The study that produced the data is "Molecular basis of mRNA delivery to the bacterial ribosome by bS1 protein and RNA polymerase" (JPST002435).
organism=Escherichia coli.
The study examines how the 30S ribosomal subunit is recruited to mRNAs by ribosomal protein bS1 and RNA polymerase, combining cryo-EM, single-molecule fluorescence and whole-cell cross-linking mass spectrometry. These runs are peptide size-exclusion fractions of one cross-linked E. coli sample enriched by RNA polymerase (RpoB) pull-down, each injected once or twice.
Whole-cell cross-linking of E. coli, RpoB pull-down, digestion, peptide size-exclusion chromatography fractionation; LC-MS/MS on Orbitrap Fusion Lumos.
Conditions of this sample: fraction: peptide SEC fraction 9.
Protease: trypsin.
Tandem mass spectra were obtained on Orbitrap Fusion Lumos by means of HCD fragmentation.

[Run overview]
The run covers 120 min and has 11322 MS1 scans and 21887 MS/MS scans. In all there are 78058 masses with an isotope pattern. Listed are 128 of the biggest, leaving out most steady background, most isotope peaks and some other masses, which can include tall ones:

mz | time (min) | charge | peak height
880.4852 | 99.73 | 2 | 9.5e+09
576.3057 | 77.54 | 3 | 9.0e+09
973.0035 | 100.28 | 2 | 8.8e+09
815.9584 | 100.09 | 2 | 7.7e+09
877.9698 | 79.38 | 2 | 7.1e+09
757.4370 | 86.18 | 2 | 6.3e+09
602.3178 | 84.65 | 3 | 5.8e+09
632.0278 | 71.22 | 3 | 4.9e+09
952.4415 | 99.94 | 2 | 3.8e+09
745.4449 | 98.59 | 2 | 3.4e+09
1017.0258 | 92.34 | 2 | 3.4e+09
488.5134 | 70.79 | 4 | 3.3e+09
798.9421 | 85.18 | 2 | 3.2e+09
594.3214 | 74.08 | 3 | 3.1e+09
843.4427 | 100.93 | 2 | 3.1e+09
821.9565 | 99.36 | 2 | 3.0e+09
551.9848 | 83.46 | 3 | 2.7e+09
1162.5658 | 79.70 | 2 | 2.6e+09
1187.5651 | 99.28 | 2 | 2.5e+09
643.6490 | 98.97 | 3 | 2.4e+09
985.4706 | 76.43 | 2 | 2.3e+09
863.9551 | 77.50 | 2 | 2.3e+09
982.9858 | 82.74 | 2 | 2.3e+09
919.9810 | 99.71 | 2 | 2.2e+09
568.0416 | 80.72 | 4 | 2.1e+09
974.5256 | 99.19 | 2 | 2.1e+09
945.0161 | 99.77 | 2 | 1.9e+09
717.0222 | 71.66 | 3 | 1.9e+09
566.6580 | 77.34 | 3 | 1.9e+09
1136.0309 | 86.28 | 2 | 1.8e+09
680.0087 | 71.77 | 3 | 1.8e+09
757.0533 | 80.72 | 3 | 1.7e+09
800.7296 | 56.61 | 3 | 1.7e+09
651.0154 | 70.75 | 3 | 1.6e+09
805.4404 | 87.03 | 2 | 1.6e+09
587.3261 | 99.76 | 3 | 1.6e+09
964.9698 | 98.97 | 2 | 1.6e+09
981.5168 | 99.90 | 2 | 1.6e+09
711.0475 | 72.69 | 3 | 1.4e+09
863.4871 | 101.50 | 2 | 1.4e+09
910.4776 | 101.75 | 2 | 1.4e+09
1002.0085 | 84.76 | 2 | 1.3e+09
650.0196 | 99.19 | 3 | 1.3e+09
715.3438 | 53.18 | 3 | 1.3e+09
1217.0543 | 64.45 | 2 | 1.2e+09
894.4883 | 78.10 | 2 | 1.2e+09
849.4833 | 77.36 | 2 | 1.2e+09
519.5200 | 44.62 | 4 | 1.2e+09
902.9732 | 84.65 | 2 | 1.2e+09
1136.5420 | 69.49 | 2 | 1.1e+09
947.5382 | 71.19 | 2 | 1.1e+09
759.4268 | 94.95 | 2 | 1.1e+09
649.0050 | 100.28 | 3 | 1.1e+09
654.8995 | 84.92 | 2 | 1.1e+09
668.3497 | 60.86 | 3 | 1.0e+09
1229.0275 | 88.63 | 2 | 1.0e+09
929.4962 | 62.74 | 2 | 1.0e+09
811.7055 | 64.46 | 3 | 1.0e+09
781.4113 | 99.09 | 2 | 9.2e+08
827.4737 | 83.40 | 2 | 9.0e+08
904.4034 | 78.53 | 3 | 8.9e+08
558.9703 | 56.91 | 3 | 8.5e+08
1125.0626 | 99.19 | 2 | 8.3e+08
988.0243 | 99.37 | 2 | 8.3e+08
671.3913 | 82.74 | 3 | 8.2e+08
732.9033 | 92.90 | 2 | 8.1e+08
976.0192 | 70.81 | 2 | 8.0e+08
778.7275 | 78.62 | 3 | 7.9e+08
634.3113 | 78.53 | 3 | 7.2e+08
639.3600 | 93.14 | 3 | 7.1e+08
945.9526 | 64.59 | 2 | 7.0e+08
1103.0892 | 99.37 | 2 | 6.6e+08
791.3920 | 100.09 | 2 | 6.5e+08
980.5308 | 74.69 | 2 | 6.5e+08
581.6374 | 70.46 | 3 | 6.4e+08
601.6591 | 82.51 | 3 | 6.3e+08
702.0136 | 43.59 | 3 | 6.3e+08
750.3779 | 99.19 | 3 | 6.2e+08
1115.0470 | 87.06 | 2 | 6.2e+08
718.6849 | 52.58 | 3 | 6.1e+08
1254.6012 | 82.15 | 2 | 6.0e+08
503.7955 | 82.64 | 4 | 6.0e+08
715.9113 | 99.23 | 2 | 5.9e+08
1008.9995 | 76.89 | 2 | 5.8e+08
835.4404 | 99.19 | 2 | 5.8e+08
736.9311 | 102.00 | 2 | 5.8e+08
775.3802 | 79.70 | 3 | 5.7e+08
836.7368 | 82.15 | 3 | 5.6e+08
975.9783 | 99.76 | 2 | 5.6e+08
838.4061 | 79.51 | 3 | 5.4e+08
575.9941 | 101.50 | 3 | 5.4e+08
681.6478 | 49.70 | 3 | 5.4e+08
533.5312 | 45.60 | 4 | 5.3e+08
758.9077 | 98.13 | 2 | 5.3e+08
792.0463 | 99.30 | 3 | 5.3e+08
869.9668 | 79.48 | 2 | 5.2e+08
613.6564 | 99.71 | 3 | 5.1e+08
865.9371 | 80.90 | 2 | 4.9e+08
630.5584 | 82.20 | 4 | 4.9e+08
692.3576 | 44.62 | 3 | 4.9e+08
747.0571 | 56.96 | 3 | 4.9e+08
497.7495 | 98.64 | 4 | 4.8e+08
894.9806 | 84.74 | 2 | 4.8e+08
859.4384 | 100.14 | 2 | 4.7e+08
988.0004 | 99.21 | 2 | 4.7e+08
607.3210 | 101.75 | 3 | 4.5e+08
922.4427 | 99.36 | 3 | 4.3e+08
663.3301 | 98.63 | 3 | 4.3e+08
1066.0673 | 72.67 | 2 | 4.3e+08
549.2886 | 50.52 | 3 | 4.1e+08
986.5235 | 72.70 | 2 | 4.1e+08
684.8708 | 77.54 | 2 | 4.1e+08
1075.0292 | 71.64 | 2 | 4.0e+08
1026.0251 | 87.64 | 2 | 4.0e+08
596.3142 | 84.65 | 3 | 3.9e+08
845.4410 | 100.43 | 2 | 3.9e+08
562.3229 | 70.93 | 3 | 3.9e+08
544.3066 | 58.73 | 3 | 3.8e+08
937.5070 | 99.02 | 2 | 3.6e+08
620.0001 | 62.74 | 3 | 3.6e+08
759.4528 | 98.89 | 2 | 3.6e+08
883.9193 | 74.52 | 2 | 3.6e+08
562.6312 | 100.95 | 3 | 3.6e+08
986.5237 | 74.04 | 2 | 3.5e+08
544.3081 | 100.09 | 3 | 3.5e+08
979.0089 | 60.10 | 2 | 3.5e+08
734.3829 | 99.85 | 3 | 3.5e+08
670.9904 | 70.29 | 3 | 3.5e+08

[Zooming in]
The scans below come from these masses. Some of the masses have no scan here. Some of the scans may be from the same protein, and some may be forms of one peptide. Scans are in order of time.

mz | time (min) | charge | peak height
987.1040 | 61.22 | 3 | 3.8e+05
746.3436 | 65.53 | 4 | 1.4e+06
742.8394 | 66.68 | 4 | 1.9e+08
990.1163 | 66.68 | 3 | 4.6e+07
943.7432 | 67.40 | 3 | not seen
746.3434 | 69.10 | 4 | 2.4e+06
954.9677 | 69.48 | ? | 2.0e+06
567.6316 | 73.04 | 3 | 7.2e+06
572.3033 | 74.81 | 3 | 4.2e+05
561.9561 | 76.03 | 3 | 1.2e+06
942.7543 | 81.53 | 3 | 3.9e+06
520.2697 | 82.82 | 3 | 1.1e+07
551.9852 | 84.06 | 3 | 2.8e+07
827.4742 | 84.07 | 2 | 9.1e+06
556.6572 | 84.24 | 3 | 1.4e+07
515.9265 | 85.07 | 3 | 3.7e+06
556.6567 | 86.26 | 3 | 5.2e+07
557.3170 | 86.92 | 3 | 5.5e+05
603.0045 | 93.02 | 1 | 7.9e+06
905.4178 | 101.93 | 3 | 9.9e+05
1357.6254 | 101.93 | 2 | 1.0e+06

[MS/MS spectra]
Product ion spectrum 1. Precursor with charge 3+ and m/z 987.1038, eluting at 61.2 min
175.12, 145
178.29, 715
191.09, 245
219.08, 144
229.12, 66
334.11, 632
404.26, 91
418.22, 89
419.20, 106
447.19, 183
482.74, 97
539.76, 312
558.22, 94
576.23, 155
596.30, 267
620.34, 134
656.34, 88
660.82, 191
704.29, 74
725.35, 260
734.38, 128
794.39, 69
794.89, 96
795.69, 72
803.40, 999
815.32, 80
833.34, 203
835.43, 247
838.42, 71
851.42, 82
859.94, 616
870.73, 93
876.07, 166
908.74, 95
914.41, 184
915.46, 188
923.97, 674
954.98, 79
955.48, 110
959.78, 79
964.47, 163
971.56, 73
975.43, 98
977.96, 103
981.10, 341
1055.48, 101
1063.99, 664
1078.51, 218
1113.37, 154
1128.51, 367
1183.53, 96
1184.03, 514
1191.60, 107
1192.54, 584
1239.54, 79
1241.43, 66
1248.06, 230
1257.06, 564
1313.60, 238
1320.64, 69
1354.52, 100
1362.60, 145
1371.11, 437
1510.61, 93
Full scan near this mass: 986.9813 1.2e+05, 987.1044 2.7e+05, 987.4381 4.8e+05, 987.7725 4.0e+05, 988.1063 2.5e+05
Suggested sequence: SMDLEQEC(+47.98)EQLREELNETNSETKR (confidence 0.90)
Fragment assignments:
- 175.12: y1
- 191.09: a2
- 219.08: b2
- 229.12: int DL
- 334.11: b3
- 404.26: y3
- 418.22: y7++
- 419.20: a4
- 447.19: b4
- 482.74: y8++
- 539.76: y9++
- 558.22: b5-H2O
- 576.23: b5
- 596.30: y10++
- 620.34: y5
- 660.82: y11++
- 704.29: b6
- 725.35: y12++
- 734.38: y6
- 794.39: y13-H2O++
- 794.89: y13-NH3++
- 803.40: y13++
- 815.32: b7-H2O
- 833.34: b7
- 835.43: y7
- 851.42: y14-NH3++
- 859.94: y14++
- 876.07: y21+++
- 914.41: y22+++
- 915.46: y15-NH3++
- 923.97: y15++
- 964.47: y8
- 981.10: prec-H2O+++
- 1055.48: y17-NH3++
- 1063.99: y17++
- 1078.51: y9
- 1113.37: b9
- 1128.51: y18++
- 1183.53: y19-H2O++
- 1184.03: y19-NH3++
- 1191.60: y10
- 1192.54: y19++
- 1241.43: b10
- 1248.06: y20-H2O++
- 1257.06: y20++
- 1313.60: y21++
- 1320.64: y11
- 1354.52: b11
- 1362.60: y22-NH3++
- 1371.11: y22++
- 1510.61: b12

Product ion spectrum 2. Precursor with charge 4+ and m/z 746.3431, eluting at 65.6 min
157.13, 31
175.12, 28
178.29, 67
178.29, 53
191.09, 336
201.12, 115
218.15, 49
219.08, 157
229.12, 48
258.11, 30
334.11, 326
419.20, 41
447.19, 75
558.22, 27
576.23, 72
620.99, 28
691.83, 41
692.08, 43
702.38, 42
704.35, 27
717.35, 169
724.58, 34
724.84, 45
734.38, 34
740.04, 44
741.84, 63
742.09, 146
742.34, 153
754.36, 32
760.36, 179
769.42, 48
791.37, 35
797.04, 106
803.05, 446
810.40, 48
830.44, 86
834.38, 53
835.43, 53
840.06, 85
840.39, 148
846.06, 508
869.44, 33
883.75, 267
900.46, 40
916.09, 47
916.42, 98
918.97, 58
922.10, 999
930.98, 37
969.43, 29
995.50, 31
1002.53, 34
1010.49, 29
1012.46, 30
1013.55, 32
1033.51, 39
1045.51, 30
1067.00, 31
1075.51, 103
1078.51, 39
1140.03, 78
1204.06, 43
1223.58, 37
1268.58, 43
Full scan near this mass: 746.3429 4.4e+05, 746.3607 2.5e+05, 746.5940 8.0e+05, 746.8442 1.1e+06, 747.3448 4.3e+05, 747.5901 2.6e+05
Suggested sequence: SMDLEQEC(+57.02)EQLRE(+14.02)ELNETNSETKR (confidence 0.35); or SMDLEQEC(+57.02)EQLREE(+14.02)LNETNSETKR (confidence 0.35); or SMDLEQEC(+57.02)EQLR(+14.02)EELNETNSETKR (confidence 0.15)
Localization is not certain.
Fragment assignments (first sequence):
- 175.12: y1
- 191.09: a2
- 201.12: int DL-CO
- 219.08: b2
- 229.12: int DL
- 258.11: int EQ
- 334.11: b3
- 419.20: a4
- 447.19: b4
- 558.22: b5-H2O
- 576.23: b5
- 620.99: y15+++
- 691.83: y22++++
- 692.08: y22++++ 13C
- 717.35: y17+++
- 724.58: y23++++
- 724.84: y23++++ 13C
- 734.38: y6
- 741.84: prec-H2O++++
- 742.09: prec-NH3++++
- 742.34: prec-NH3++++ 13C
- 760.36: y18+++
- 803.05: y19+++
- 810.40: y13++
- 835.43: y7
- 846.06: y20+++
- 883.75: y21+++
- 922.10: y22+++
- 930.98: y15++
- 995.50: y16++
- 1067.00: y17-NH3++
- 1075.51: y17++
- 1078.51: y9
- 1140.03: y18++
- 1204.06: y19++
- 1268.58: y20++

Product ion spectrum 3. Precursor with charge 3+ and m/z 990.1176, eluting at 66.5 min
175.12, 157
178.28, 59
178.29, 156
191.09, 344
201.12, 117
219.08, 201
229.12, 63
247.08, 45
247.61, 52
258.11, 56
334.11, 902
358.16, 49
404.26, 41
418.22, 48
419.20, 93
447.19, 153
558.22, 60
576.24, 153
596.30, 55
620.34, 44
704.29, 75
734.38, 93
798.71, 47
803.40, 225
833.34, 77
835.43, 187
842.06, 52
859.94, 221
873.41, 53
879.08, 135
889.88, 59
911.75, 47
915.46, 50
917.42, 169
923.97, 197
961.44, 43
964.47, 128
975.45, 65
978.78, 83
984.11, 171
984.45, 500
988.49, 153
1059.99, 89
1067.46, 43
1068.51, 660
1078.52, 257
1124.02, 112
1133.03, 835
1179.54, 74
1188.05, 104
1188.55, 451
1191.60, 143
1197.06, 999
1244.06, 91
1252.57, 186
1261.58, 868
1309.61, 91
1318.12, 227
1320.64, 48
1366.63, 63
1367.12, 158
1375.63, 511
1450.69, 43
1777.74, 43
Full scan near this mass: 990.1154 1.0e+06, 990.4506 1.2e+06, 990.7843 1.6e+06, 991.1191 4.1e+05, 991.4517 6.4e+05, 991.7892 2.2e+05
Compared with scan 1, this peptide measures about 9.04 Da heavier. The peaks in common include that scan's y8, y9, y10, y10++, y11, y13++, y14++ and y15++. Shifted by that mass, divided by the ion's charge: that scan's y17++ to 1068.51, y18++ to 1133.03, y19++ to 1197.06, y20++ to 1261.58, y21++ to 1318.12.
Suggested sequence: SMDLEQEC(+57.02)EQLREELNETNSETKR (confidence 0.99)
Fragment assignments:
- 175.12: y1
- 191.09: a2
- 201.12: int DL-CO
- 219.08: b2
- 229.12: int DL
- 247.08: int MD
- 258.11: int EQ
- 334.11: b3
- 358.16: int DLE
- 404.26: y3
- 418.22: y7++
- 419.20: a4
- 447.19: b4
- 558.22: b5-H2O
- 576.24: b5
- 596.30: y10++
- 620.34: y5
- 704.29: b6
- 734.38: y6
- 803.40: y13++
- 833.34: b7
- 835.43: y7
- 859.94: y14++
- 879.08: y21+++
- 915.46: y15-NH3++
- 917.42: y22+++
- 923.97: y15++
- 964.47: y8
- 984.11: prec-H2O+++
- 984.45: prec-NH3+++
- 988.49: y16++
- 1059.99: y17-NH3++
- 1067.46: b17++
- 1068.51: y17++
- 1078.52: y9
- 1124.02: y18-H2O++
- 1133.03: y18++
- 1188.05: y19-H2O++
- 1188.55: y19-NH3++
- 1191.60: y10
- 1197.06: y19++
- 1252.57: y20-H2O++
- 1261.58: y20++
- 1309.61: y21-NH3++
- 1318.12: y21++
- 1320.64: y11
- 1366.63: y22-H2O++
- 1367.12: y22-NH3++
- 1375.63: y22++
- 1777.74: b14

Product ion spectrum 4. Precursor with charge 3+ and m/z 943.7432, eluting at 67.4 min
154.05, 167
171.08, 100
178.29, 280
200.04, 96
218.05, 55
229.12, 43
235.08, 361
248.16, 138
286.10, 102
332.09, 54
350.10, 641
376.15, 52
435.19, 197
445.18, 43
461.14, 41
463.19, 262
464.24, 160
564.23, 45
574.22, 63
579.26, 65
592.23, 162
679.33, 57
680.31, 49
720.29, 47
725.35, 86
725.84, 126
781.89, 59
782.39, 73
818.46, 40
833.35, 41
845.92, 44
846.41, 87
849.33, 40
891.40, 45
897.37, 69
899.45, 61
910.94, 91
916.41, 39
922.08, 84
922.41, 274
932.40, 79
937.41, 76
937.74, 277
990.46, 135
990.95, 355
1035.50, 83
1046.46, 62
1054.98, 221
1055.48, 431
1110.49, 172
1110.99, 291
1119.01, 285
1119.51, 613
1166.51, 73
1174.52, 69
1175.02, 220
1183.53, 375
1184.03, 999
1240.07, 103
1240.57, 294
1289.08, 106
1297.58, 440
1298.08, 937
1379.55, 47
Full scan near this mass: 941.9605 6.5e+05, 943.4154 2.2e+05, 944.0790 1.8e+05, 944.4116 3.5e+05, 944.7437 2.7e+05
Suggested sequence: SM(+15.99)DLEQEC(+57.02)EQ(+0.98)LREELNETNSETK (confidence 0.75); or SM(+15.99)DLEQEC(+57.02)EQLREELNETN(+0.98)SETK (confidence 0.05)
Localization is not certain.
Fragment assignments (first sequence):
- 171.08: b2-CH4SO
- 229.12: int DL
- 235.08: b2
- 248.16: y2
- 286.10: b3-CH4SO
- 332.09: b3-H2O
- 350.10: b3
- 376.15: int M(+15.99)DL
- 435.19: a4
- 445.18: b4-H2O
- 463.19: b4
- 464.24: y4
- 564.23: a5
- 574.22: b5-H2O
- 592.23: b5
- 679.33: y6
- 720.29: b6
- 725.35: y12++
- 725.84: y12++ 13C
- 781.89: y13++
- 782.39: y13++ 13C
- 846.41: y14++
- 849.33: b7
- 910.94: y15++
- 922.41: y8
- 937.74: prec-H2O+++
- 990.95: y16++
- 1035.50: y9
- 1046.46: y17-H2O++
- 1055.48: y17++
- 1110.49: y18-H2O++
- 1110.99: y18-NH3++
- 1119.51: y18++
- 1175.02: y19-H2O++
- 1184.03: y19++
- 1240.57: y20++
- 1289.08: y21-H2O++
- 1298.08: y21++

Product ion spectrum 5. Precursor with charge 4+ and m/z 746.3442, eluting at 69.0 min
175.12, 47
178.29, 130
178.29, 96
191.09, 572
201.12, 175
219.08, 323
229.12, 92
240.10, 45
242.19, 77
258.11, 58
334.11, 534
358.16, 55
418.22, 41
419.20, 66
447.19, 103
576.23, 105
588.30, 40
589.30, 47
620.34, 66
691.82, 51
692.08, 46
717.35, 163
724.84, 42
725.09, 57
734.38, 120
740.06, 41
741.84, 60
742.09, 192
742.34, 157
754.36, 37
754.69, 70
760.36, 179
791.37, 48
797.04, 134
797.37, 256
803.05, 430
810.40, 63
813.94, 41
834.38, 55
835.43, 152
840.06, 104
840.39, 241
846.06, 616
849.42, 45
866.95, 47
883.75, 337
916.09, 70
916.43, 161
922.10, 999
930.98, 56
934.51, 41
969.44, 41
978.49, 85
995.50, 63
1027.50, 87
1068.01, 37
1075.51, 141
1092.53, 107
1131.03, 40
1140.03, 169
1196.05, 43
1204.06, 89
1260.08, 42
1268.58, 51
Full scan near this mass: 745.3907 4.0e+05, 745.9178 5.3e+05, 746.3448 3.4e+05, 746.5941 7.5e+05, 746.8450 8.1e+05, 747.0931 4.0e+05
Relative to scan 3, this peptide measures about 14.02 Da heavier. Shared peaks include scan 3's b3, b4, b5, y1, y5, y6, y7 and y7++. Moved by the same mass, divided by the ion's charge: scan 3's y8 to 978.49, y9 to 1092.53, y13++ to 810.40, y14++ to 866.95, y15++ to 930.98.
Suggested sequence: SMDLEQEC(+57.02)EQLREELNE(+14.02)TNSETKR (confidence 0.90)
Fragment assignments:
- 175.12: y1
- 191.09: a2
- 201.12: int DL-CO
- 219.08: b2
- 229.12: int DL
- 240.10: int EQ-H2O
- 258.11: int EQ
- 334.11: b3
- 358.16: int DLE
- 418.22: y7++
- 419.20: a4
- 447.19: b4
- 576.23: b5
- 620.34: y5
- 691.82: y22++++
- 692.08: y22++++ 13C
- 717.35: y17+++
- 734.38: y6
- 741.84: prec-H2O++++
- 742.09: prec-NH3++++
- 742.34: prec-NH3++++ 13C
- 760.36: y18+++
- 803.05: y19+++
- 810.40: y13++
- 835.43: y7
- 846.06: y20+++
- 866.95: y14++
- 883.75: y21+++
- 922.10: y22+++
- 930.98: y15++
- 978.49: y8
- 995.50: y16++
- 1075.51: y17++
- 1092.53: y9
- 1131.03: y18-H2O++
- 1140.03: y18++
- 1204.06: y19++
- 1260.08: y20-NH3++
- 1268.58: y20++

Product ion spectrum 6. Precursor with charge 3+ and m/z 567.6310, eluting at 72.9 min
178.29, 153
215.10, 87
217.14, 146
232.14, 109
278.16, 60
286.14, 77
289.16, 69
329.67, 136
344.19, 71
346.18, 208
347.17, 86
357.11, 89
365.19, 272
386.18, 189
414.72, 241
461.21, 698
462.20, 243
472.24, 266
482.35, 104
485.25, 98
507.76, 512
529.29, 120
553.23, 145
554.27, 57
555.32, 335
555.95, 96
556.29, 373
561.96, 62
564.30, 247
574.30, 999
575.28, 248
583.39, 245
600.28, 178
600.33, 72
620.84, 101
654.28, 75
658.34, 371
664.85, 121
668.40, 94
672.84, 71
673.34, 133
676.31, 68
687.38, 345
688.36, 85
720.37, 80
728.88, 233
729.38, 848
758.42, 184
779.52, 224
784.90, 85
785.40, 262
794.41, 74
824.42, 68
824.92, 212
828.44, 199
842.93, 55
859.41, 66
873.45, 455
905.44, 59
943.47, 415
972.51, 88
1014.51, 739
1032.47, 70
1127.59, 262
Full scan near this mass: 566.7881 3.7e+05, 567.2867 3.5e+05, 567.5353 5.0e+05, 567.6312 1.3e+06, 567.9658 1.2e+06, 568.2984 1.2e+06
Suggested sequence: RMLQEAVDALLDNGR (confidence 0.99)
Fragment assignments:
- 215.10: int VD
- 232.14: y2
- 286.14: int AVD
- 329.67: b5++
- 344.19: y6++
- 346.18: y3
- 365.19: b6++
- 414.72: b7++
- 461.21: y4
- 472.24: b8++
- 507.76: b9++
- 529.29: b4
- 556.29: y5-H2O
- 561.96: prec-NH3+++
- 564.30: b10++
- 574.30: y5
- 620.84: b11++
- 658.34: b5
- 687.38: y6
- 729.38: b6
- 758.42: y7
- 828.44: b7
- 873.45: y8
- 943.47: b8
- 972.51: y9
- 1014.51: b9
- 1127.59: b10

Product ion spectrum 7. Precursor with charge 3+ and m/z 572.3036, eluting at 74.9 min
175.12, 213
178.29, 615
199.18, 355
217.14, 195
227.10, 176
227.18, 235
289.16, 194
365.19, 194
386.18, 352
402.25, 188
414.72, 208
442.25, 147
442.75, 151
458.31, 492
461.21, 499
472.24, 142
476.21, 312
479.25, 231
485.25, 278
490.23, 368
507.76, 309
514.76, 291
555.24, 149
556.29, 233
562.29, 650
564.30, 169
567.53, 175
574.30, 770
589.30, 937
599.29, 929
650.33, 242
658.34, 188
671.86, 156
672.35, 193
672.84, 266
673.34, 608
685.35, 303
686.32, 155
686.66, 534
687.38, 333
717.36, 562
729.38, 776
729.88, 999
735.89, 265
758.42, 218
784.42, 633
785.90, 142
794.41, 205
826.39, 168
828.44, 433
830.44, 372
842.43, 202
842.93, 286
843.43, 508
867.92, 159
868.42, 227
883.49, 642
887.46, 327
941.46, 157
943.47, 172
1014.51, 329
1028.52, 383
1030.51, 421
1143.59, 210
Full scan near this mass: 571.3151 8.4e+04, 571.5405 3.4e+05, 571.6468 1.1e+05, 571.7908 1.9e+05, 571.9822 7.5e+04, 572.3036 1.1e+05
Suggested sequence: not identified

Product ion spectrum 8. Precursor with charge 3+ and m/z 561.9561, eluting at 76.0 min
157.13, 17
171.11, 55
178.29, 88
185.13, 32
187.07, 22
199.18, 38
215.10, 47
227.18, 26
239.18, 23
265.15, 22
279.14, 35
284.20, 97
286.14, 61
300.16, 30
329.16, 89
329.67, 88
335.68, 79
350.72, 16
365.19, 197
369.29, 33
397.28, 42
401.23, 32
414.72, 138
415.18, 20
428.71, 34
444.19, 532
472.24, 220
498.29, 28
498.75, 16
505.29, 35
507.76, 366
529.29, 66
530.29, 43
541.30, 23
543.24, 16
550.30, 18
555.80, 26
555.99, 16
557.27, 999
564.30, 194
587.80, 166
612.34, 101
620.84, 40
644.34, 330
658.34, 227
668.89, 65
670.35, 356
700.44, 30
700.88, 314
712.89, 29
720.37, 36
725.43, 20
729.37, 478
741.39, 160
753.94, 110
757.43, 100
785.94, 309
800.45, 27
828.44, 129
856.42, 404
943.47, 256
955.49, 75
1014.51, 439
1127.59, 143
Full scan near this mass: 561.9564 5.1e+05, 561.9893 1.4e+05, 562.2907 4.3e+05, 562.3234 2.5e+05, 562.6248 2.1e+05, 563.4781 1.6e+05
Compared with scan 6, this peptide measures about 17.02 Da lighter. Recurring here: scan 6's b7++, b8, b8++, b9, b9++, b10, b10++ and b11++. Moved by the same mass, divided by the ion's charge: scan 6's y3 to 329.16, y4 to 444.19, y5 to 557.27, y6 to 670.35, y6++ to 335.68.
Suggested sequence: RMLQEAVDALLDN(-17.03)GR (confidence 0.70)
Fragment assignments:
- 157.13: int AL-CO
- 171.11: int AV
- 185.13: int AL
- 187.07: int DA
- 199.18: int LL-CO
- 215.10: int VD
- 227.18: int LL
- 265.15: b4++
- 279.14: y5++
- 286.14: int AVD
- 300.16: int EAV
- 329.16: y3
- 329.67: b5++
- 335.68: y6++
- 365.19: b6++
- 401.23: b3
- 414.72: b7++
- 415.18: int EAVD
- 428.71: y8++
- 444.19: y4
- 472.24: b8++
- 498.75: b9-H2O++
- 507.76: b9++
- 529.29: b4
- 557.27: y5
- 564.30: b10++
- 620.84: b11++
- 658.34: b5
- 670.35: y6
- 729.37: b6
- 741.39: y7
- 800.45: a7
- 828.44: b7
- 856.42: y8
- 943.47: b8
- 955.49: y9
- 1014.51: b9
- 1127.59: b10

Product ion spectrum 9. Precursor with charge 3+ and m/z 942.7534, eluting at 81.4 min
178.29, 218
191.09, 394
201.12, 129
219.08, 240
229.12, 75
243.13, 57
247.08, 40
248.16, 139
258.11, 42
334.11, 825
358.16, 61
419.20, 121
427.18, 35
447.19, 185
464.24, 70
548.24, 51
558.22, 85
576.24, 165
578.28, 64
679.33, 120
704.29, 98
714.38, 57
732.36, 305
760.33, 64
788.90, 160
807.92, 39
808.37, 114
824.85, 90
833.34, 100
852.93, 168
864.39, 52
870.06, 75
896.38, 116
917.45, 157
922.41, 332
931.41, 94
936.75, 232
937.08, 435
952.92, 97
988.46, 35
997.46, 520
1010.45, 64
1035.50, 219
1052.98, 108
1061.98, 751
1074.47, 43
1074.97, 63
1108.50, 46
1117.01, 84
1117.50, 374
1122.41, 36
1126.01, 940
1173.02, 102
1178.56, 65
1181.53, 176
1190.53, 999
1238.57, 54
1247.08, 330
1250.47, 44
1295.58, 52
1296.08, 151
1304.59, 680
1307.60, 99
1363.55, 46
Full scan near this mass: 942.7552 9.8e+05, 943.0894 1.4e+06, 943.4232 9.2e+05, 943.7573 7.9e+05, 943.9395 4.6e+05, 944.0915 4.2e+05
Relative to scan 5, this peptide measures about 156.11 Da lighter. The peaks in common include scan 5's b2, b3, b4 and b5. Moved by the same mass, divided by the ion's charge: scan 5's y5 to 464.24 (y4 here), y6 to 578.28 (y5 here), y7 to 679.33 (y6 here), y13++ to 732.36 (y12++ here), y14++ to 788.90 (y13++ here).
Suggested sequence: SMDLEQEC(+57.02)EQLREE(+14.02)LNETNSETK (confidence 0.85)
Fragment assignments:
- 191.09: a2
- 201.12: int DL-CO
- 219.08: b2
- 229.12: int DL
- 243.13: int LE
- 247.08: int MD
- 248.16: y2
- 258.11: int EQ
- 334.11: b3
- 358.16: int DLE
- 419.20: a4
- 447.19: b4
- 464.24: y4
- 548.24: a5
- 558.22: b5-H2O
- 576.24: b5
- 578.28: y5
- 679.33: y6
- 704.29: b6
- 732.36: y12++
- 760.33: b12++
- 788.90: y13++
- 808.37: y7
- 824.85: b13++
- 833.34: b7
- 852.93: y14++
- 870.06: y21+++
- 896.38: b14++
- 917.45: y15++
- 922.41: y8
- 936.75: prec-H2O+++
- 937.08: prec-NH3+++
- 952.92: b15++
- 988.46: y16-H2O++
- 997.46: y16++
- 1035.50: y9
- 1052.98: y17-H2O++
- 1061.98: y17++
- 1074.47: b17++
- 1074.97: b17++ 13C
- 1117.01: y18-H2O++
- 1117.50: y18-NH3++
- 1122.41: b9
- 1126.01: y18++
- 1173.02: b19-H2O++
- 1178.56: y10
- 1181.53: y19-H2O++
- 1190.53: y19++
- 1238.57: y20-NH3++
- 1247.08: y20++
- 1250.47: b10
- 1295.58: y21-H2O++
- 1296.08: y21-NH3++
- 1304.59: y21++
- 1307.60: y11
- 1363.55: b11

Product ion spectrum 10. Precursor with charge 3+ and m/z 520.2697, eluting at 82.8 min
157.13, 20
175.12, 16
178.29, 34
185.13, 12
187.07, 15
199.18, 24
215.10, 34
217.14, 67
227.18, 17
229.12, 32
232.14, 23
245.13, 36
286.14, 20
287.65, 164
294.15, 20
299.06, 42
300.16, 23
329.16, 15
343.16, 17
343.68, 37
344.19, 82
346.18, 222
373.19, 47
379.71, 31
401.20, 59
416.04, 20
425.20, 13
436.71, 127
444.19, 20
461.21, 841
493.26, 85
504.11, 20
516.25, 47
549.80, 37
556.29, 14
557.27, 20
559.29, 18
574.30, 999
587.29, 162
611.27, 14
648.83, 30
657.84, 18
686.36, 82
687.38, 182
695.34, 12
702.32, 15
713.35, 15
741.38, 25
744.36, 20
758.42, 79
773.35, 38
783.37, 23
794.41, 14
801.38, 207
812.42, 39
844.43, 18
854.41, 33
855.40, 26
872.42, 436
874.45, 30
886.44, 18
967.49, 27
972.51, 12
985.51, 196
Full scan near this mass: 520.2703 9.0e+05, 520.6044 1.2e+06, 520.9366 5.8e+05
Compared with scan 6, this peptide measures about 142.08 Da lighter. The peaks in common include that scan's y2, y3, y4, y5, y6, y6++, y7 and y9. Shifted by that mass: that scan's b5 to 516.25 (b4 here), b6 to 587.29 (b5 here), b7 to 686.36 (b6 here), b8 to 801.38 (b7 here), b9 to 872.42 (b8 here).
Suggested sequence: MLQE(+14.02)AVDALLDNGR (confidence 0.90)
Fragment assignments:
- 157.13: int AL-CO
- 175.12: y1
- 185.13: int AL
- 187.07: int DA
- 199.18: int LL-CO
- 215.10: int E(+14.02)A
- 217.14: a2
- 227.18: int LL
- 229.12: int LD
- 232.14: y2
- 245.13: b2
- 286.14: int AVD
- 287.65: y5++
- 300.16: int DAL
- 329.16: y3-NH3
- 343.16: int QE(+14.02)A
- 344.19: y6++
- 346.18: y3
- 373.19: b3
- 379.71: y7++
- 444.19: y4-NH3
- 461.21: y4
- 516.25: b4
- 556.29: y5-H2O
- 557.27: y5-NH3
- 559.29: a5
- 574.30: y5
- 587.29: b5
- 648.83: y12-H2O++
- 657.84: y12++
- 686.36: b6
- 687.38: y6
- 758.42: y7
- 783.37: b7-H2O
- 801.38: b7
- 844.43: a8
- 854.41: b8-H2O
- 855.40: b8-NH3
- 872.42: b8
- 967.49: b9-H2O
- 972.51: y9
- 985.51: b9

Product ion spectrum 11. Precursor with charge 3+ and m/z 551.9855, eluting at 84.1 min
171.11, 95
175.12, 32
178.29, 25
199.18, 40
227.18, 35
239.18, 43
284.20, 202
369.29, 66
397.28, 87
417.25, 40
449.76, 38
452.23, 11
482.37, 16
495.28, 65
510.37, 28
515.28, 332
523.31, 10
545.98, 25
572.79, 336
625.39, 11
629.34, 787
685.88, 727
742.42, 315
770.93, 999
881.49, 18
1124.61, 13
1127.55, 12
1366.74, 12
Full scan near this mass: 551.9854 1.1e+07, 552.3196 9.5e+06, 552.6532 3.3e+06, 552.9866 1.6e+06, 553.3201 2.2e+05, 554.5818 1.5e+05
Suggested sequence: IGLLLDMPLRDIER (confidence 0.99)
Fragment assignments:
- 171.11: b2
- 175.12: y1
- 199.18: int LL-CO
- 227.18: int LL
- 284.20: b3
- 369.29: a4
- 397.28: b4
- 417.25: y3
- 449.76: y7++
- 482.37: a5
- 495.28: y12+++
- 510.37: b5
- 515.28: y8++
- 545.98: prec-H2O+++
- 572.79: y9++
- 625.39: b6
- 629.34: y10++
- 685.88: y11++
- 742.42: y12++
- 770.93: y13++
- 881.49: y7-NH3
- 1127.55: y9-NH3

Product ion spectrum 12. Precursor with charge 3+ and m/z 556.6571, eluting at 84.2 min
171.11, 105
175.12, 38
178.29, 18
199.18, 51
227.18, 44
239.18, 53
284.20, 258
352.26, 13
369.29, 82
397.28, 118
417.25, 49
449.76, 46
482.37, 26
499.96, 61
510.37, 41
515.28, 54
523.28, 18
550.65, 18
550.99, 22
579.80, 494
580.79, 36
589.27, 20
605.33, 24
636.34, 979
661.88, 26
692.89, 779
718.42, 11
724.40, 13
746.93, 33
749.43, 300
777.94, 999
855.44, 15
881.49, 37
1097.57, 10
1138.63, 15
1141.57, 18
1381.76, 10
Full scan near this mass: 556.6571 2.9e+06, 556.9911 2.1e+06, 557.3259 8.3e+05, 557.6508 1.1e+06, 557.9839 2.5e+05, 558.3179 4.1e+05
Suggested sequence: unknown

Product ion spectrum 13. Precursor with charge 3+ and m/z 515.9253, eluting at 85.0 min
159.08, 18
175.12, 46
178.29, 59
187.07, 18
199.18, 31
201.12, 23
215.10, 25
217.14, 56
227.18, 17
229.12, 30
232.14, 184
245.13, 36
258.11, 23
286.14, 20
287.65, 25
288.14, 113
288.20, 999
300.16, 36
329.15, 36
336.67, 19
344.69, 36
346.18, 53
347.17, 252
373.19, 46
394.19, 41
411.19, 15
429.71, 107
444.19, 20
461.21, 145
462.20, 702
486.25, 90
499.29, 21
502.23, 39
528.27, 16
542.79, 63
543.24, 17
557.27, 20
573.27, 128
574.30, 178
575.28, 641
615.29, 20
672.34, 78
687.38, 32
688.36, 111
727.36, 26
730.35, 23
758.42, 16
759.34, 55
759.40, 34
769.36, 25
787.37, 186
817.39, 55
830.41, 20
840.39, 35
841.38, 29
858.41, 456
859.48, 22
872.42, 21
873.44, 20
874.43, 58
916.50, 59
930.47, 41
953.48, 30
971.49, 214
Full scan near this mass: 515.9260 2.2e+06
Compared with scan 10, this peptide measures about 13.03 Da lighter. Recurring here: scan 10's b2, b3, y1 and y2.
Suggested sequence: MLQEAVDALLDN(+0.98)GR (confidence 0.98)
Fragment assignments:
- 159.08: int DA-CO
- 175.12: y1
- 187.07: int DA
- 199.18: int LL-CO
- 201.12: int LD-CO
- 215.10: int VD
- 217.14: a2
- 227.18: int LL
- 229.12: int LD
- 232.14: y2
- 245.13: b2
- 258.11: int QE
- 286.14: int AVD
- 288.14: y5++
- 300.16: int EAV
- 329.15: int QEA
- 344.69: y6++
- 347.17: y3
- 373.19: b3
- 444.19: y4-H2O
- 462.20: y4
- 502.23: b4
- 557.27: y5-H2O
- 573.27: b5
- 575.28: y5
- 672.34: b6
- 688.36: y6
- 759.40: y7
- 769.36: b7-H2O
- 787.37: b7
- 830.41: a8
- 840.39: b8-H2O
- 841.38: b8-NH3
- 858.41: b8
- 874.43: y8
- 953.48: b9-H2O
- 971.49: b9

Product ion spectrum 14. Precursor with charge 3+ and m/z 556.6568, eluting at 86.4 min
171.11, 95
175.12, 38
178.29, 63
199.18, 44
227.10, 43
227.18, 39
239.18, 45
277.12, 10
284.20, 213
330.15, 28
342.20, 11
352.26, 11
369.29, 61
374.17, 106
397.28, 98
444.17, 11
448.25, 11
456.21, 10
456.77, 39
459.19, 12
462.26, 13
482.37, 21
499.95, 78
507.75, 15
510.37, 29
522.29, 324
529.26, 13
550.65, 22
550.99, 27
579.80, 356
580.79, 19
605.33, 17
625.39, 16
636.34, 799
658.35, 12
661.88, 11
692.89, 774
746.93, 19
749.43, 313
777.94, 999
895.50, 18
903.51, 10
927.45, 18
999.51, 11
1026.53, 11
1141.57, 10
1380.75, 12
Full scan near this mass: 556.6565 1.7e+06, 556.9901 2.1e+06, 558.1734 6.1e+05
Relative to scan 11, the neutral mass is about 14.01 Da heavier. The peaks in common include scan 11's b2, b3, b4, b5, b6 and y1. Moved by the same mass, divided by the ion's charge: that scan's y7++ to 456.77, y8++ to 522.29, y9++ to 579.80, y10++ to 636.34, y11++ to 692.89.
Suggested sequence: IGLLLDMPLRDIE(+14.02)R (confidence 0.55); or IGLLLDMPLRD(+14.02)IER (confidence 0.25); or IGLLLDMPLR(+14.02)DIER (confidence 0.05)
Localization is not certain.
Fragment assignments (first sequence):
- 171.11: b2
- 175.12: y1
- 199.18: int LL-CO
- 227.18: int LL
- 284.20: b3
- 342.20: int LLD
- 369.29: a4
- 397.28: b4
- 448.25: y7-NH3++
- 456.77: y7++
- 462.26: y11+++
- 482.37: a5
- 499.95: y12+++
- 510.37: b5
- 522.29: y8++
- 529.26: y4-NH3
- 550.65: prec-H2O+++
- 550.99: prec-H2O+++ 13C
- 579.80: y9++
- 625.39: b6
- 636.34: y10++
- 692.89: y11++
- 749.43: y12++
- 777.94: y13++
- 895.50: y7-NH3
- 1141.57: y9-NH3

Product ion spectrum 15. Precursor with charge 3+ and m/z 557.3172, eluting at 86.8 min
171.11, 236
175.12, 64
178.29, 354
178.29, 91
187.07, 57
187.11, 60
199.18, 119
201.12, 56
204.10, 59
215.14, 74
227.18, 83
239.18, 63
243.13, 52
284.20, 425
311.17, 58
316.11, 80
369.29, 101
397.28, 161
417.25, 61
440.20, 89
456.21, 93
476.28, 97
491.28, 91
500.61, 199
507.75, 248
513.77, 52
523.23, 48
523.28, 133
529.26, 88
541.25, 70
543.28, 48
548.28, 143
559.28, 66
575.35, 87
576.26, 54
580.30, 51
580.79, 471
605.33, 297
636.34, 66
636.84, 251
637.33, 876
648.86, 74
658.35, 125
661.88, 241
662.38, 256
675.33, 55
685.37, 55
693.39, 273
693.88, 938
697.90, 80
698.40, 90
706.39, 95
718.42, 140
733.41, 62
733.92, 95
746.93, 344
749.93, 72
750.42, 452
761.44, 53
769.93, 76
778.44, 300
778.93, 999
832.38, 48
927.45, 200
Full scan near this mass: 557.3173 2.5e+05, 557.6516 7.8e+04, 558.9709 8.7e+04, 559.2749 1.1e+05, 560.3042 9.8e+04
Relative to scan 11, this peptide measures about 16.00 Da heavier. The peaks in common include that scan's b2, b3, b4, y1 and y3. Shifted by that mass, divided by the ion's charge: scan 11's y8++ to 523.28, y9++ to 580.79, y10++ to 637.33, y11++ to 693.88, y12++ to 750.42.
Suggested sequence: IGLLLDM(+15.99)PLRDIER (confidence 0.99)
Fragment assignments:
- 171.11: b2
- 175.12: y1
- 199.18: int LL-CO
- 215.14: int IE-CO
- 227.18: int LL
- 243.13: int IE
- 284.20: b3
- 369.29: a4
- 397.28: b4
- 417.25: y3
- 491.28: y8-CH4SO++
- 500.61: y12+++
- 523.28: y8++
- 580.79: y9++
- 605.33: y10-CH4SO++
- 637.33: y10++
- 661.88: y11-CH4SO++
- 662.38: y11-CH4SO++ 13C
- 685.37: y11-NH3++
- 693.88: y11++
- 718.42: y12-CH4SO++
- 746.93: y13-CH4SO++
- 750.42: y12++
- 769.93: y13-H2O++
- 778.93: y13++

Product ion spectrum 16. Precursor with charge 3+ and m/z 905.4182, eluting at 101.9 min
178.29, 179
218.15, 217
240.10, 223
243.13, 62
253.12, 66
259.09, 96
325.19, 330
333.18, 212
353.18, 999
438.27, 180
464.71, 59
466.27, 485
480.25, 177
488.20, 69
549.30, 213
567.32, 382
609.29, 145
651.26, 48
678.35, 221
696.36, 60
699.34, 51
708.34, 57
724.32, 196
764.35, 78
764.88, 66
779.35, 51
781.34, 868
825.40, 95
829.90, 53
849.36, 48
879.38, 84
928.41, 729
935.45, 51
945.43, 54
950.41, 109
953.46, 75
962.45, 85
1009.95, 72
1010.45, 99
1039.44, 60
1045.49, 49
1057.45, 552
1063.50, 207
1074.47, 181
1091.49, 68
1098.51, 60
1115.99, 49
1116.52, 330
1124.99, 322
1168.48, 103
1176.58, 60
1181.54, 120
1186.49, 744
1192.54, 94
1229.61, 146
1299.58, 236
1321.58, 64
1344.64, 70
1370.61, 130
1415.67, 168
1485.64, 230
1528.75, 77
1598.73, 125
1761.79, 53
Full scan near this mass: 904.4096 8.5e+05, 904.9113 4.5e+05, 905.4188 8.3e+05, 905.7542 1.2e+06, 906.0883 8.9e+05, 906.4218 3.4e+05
Suggested sequence: (-17.03)-QQILTEEQYLDALEEFGDEFDAK (confidence 0.99)
Fragment assignments:
- 218.15: y2
- 240.10: b2
- 243.13: int LE
- 259.09: int EE
- 325.19: a3
- 333.18: y3
- 353.18: b3
- 438.27: a4
- 464.71: y8++
- 466.27: b4
- 480.25: y4
- 488.20: int TEEQ
- 549.30: b5-H2O
- 567.32: b5
- 609.29: y5
- 678.35: b6-H2O
- 696.36: b6
- 724.32: y6
- 781.34: y7
- 825.40: b7
- 928.41: y8
- 935.45: b8-H2O
- 945.43: y16++
- 953.46: b8
- 1009.95: y17++
- 1010.45: y17++ 13C
- 1039.44: y9-H2O
- 1057.45: y9
- 1074.47: y18++
- 1098.51: b9-H2O
- 1115.99: y19-H2O++
- 1116.52: b9
- 1124.99: y19++
- 1168.48: y10-H2O
- 1181.54: y20++
- 1186.49: y10
- 1229.61: b10
- 1299.58: y11
- 1344.64: b11
- 1370.61: y12
- 1415.67: b12
- 1485.64: y13
- 1528.75: b13
- 1598.73: y14
- 1761.79: y15

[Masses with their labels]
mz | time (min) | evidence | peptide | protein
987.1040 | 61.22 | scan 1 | SMDLEQEC(+47.98)EQLREELNETNSETKR | rpoC
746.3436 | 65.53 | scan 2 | SMDLEQEC(+57.02)EQLRE(+14.02)ELNETNSETKR (site uncertain) | rpoC
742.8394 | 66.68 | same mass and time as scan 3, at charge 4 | SMDLEQEC(+57.02)EQLREELNETNSETKR | rpoC
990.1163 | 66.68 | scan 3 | SMDLEQEC(+57.02)EQLREELNETNSETKR | rpoC
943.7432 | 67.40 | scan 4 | SM(+15.99)DLEQEC(+57.02)EQ(+0.98)LREELNETNSETK (uncertain) | rpoC, if the peptide is right
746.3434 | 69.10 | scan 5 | SMDLEQEC(+57.02)EQLREELNE(+14.02)TNSETKR | rpoC
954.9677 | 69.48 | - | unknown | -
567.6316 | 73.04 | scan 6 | RMLQEAVDALLDNGR | rpoC
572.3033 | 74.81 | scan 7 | unknown | -
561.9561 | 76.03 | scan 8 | RMLQEAVDALLDN(-17.03)GR (uncertain) | rpoC, if the peptide is right
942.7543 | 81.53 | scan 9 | SMDLEQEC(+57.02)EQLREE(+14.02)LNETNSETK | rpoC
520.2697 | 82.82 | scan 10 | MLQE(+14.02)AVDALLDNGR | rpoC
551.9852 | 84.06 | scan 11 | IGLLLDMPLRDIER | rpoC
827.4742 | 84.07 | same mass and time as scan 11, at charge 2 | IGLLLDMPLRDIER | rpoC
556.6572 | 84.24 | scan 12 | unknown | -
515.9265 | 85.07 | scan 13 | MLQEAVDALLDN(+0.98)GR | rpoC
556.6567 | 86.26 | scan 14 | IGLLLDMPLRDIE(+14.02)R (site uncertain) | rpoC
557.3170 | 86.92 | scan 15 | IGLLLDM(+15.99)PLRDIER | rpoC
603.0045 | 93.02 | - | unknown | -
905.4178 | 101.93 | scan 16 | (-17.03)-QQILTEEQYLDALEEFGDEFDAK | rpoC
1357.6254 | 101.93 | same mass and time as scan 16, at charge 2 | (-17.03)-QQILTEEQYLDALEEFGDEFDAK | rpoC

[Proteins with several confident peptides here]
- Scans 1, 2, 3, 5, 6, 9, 10, 11, 13, 14, 15 and 16: 6 peptides of DNA-directed RNA polymerase subunit beta' (rpoC, P0A8T8). These scans cover residues 124-137, 157-179, 191-214 and 297-311 of its 1407 residues. Scans 4 and 8 may belong here too.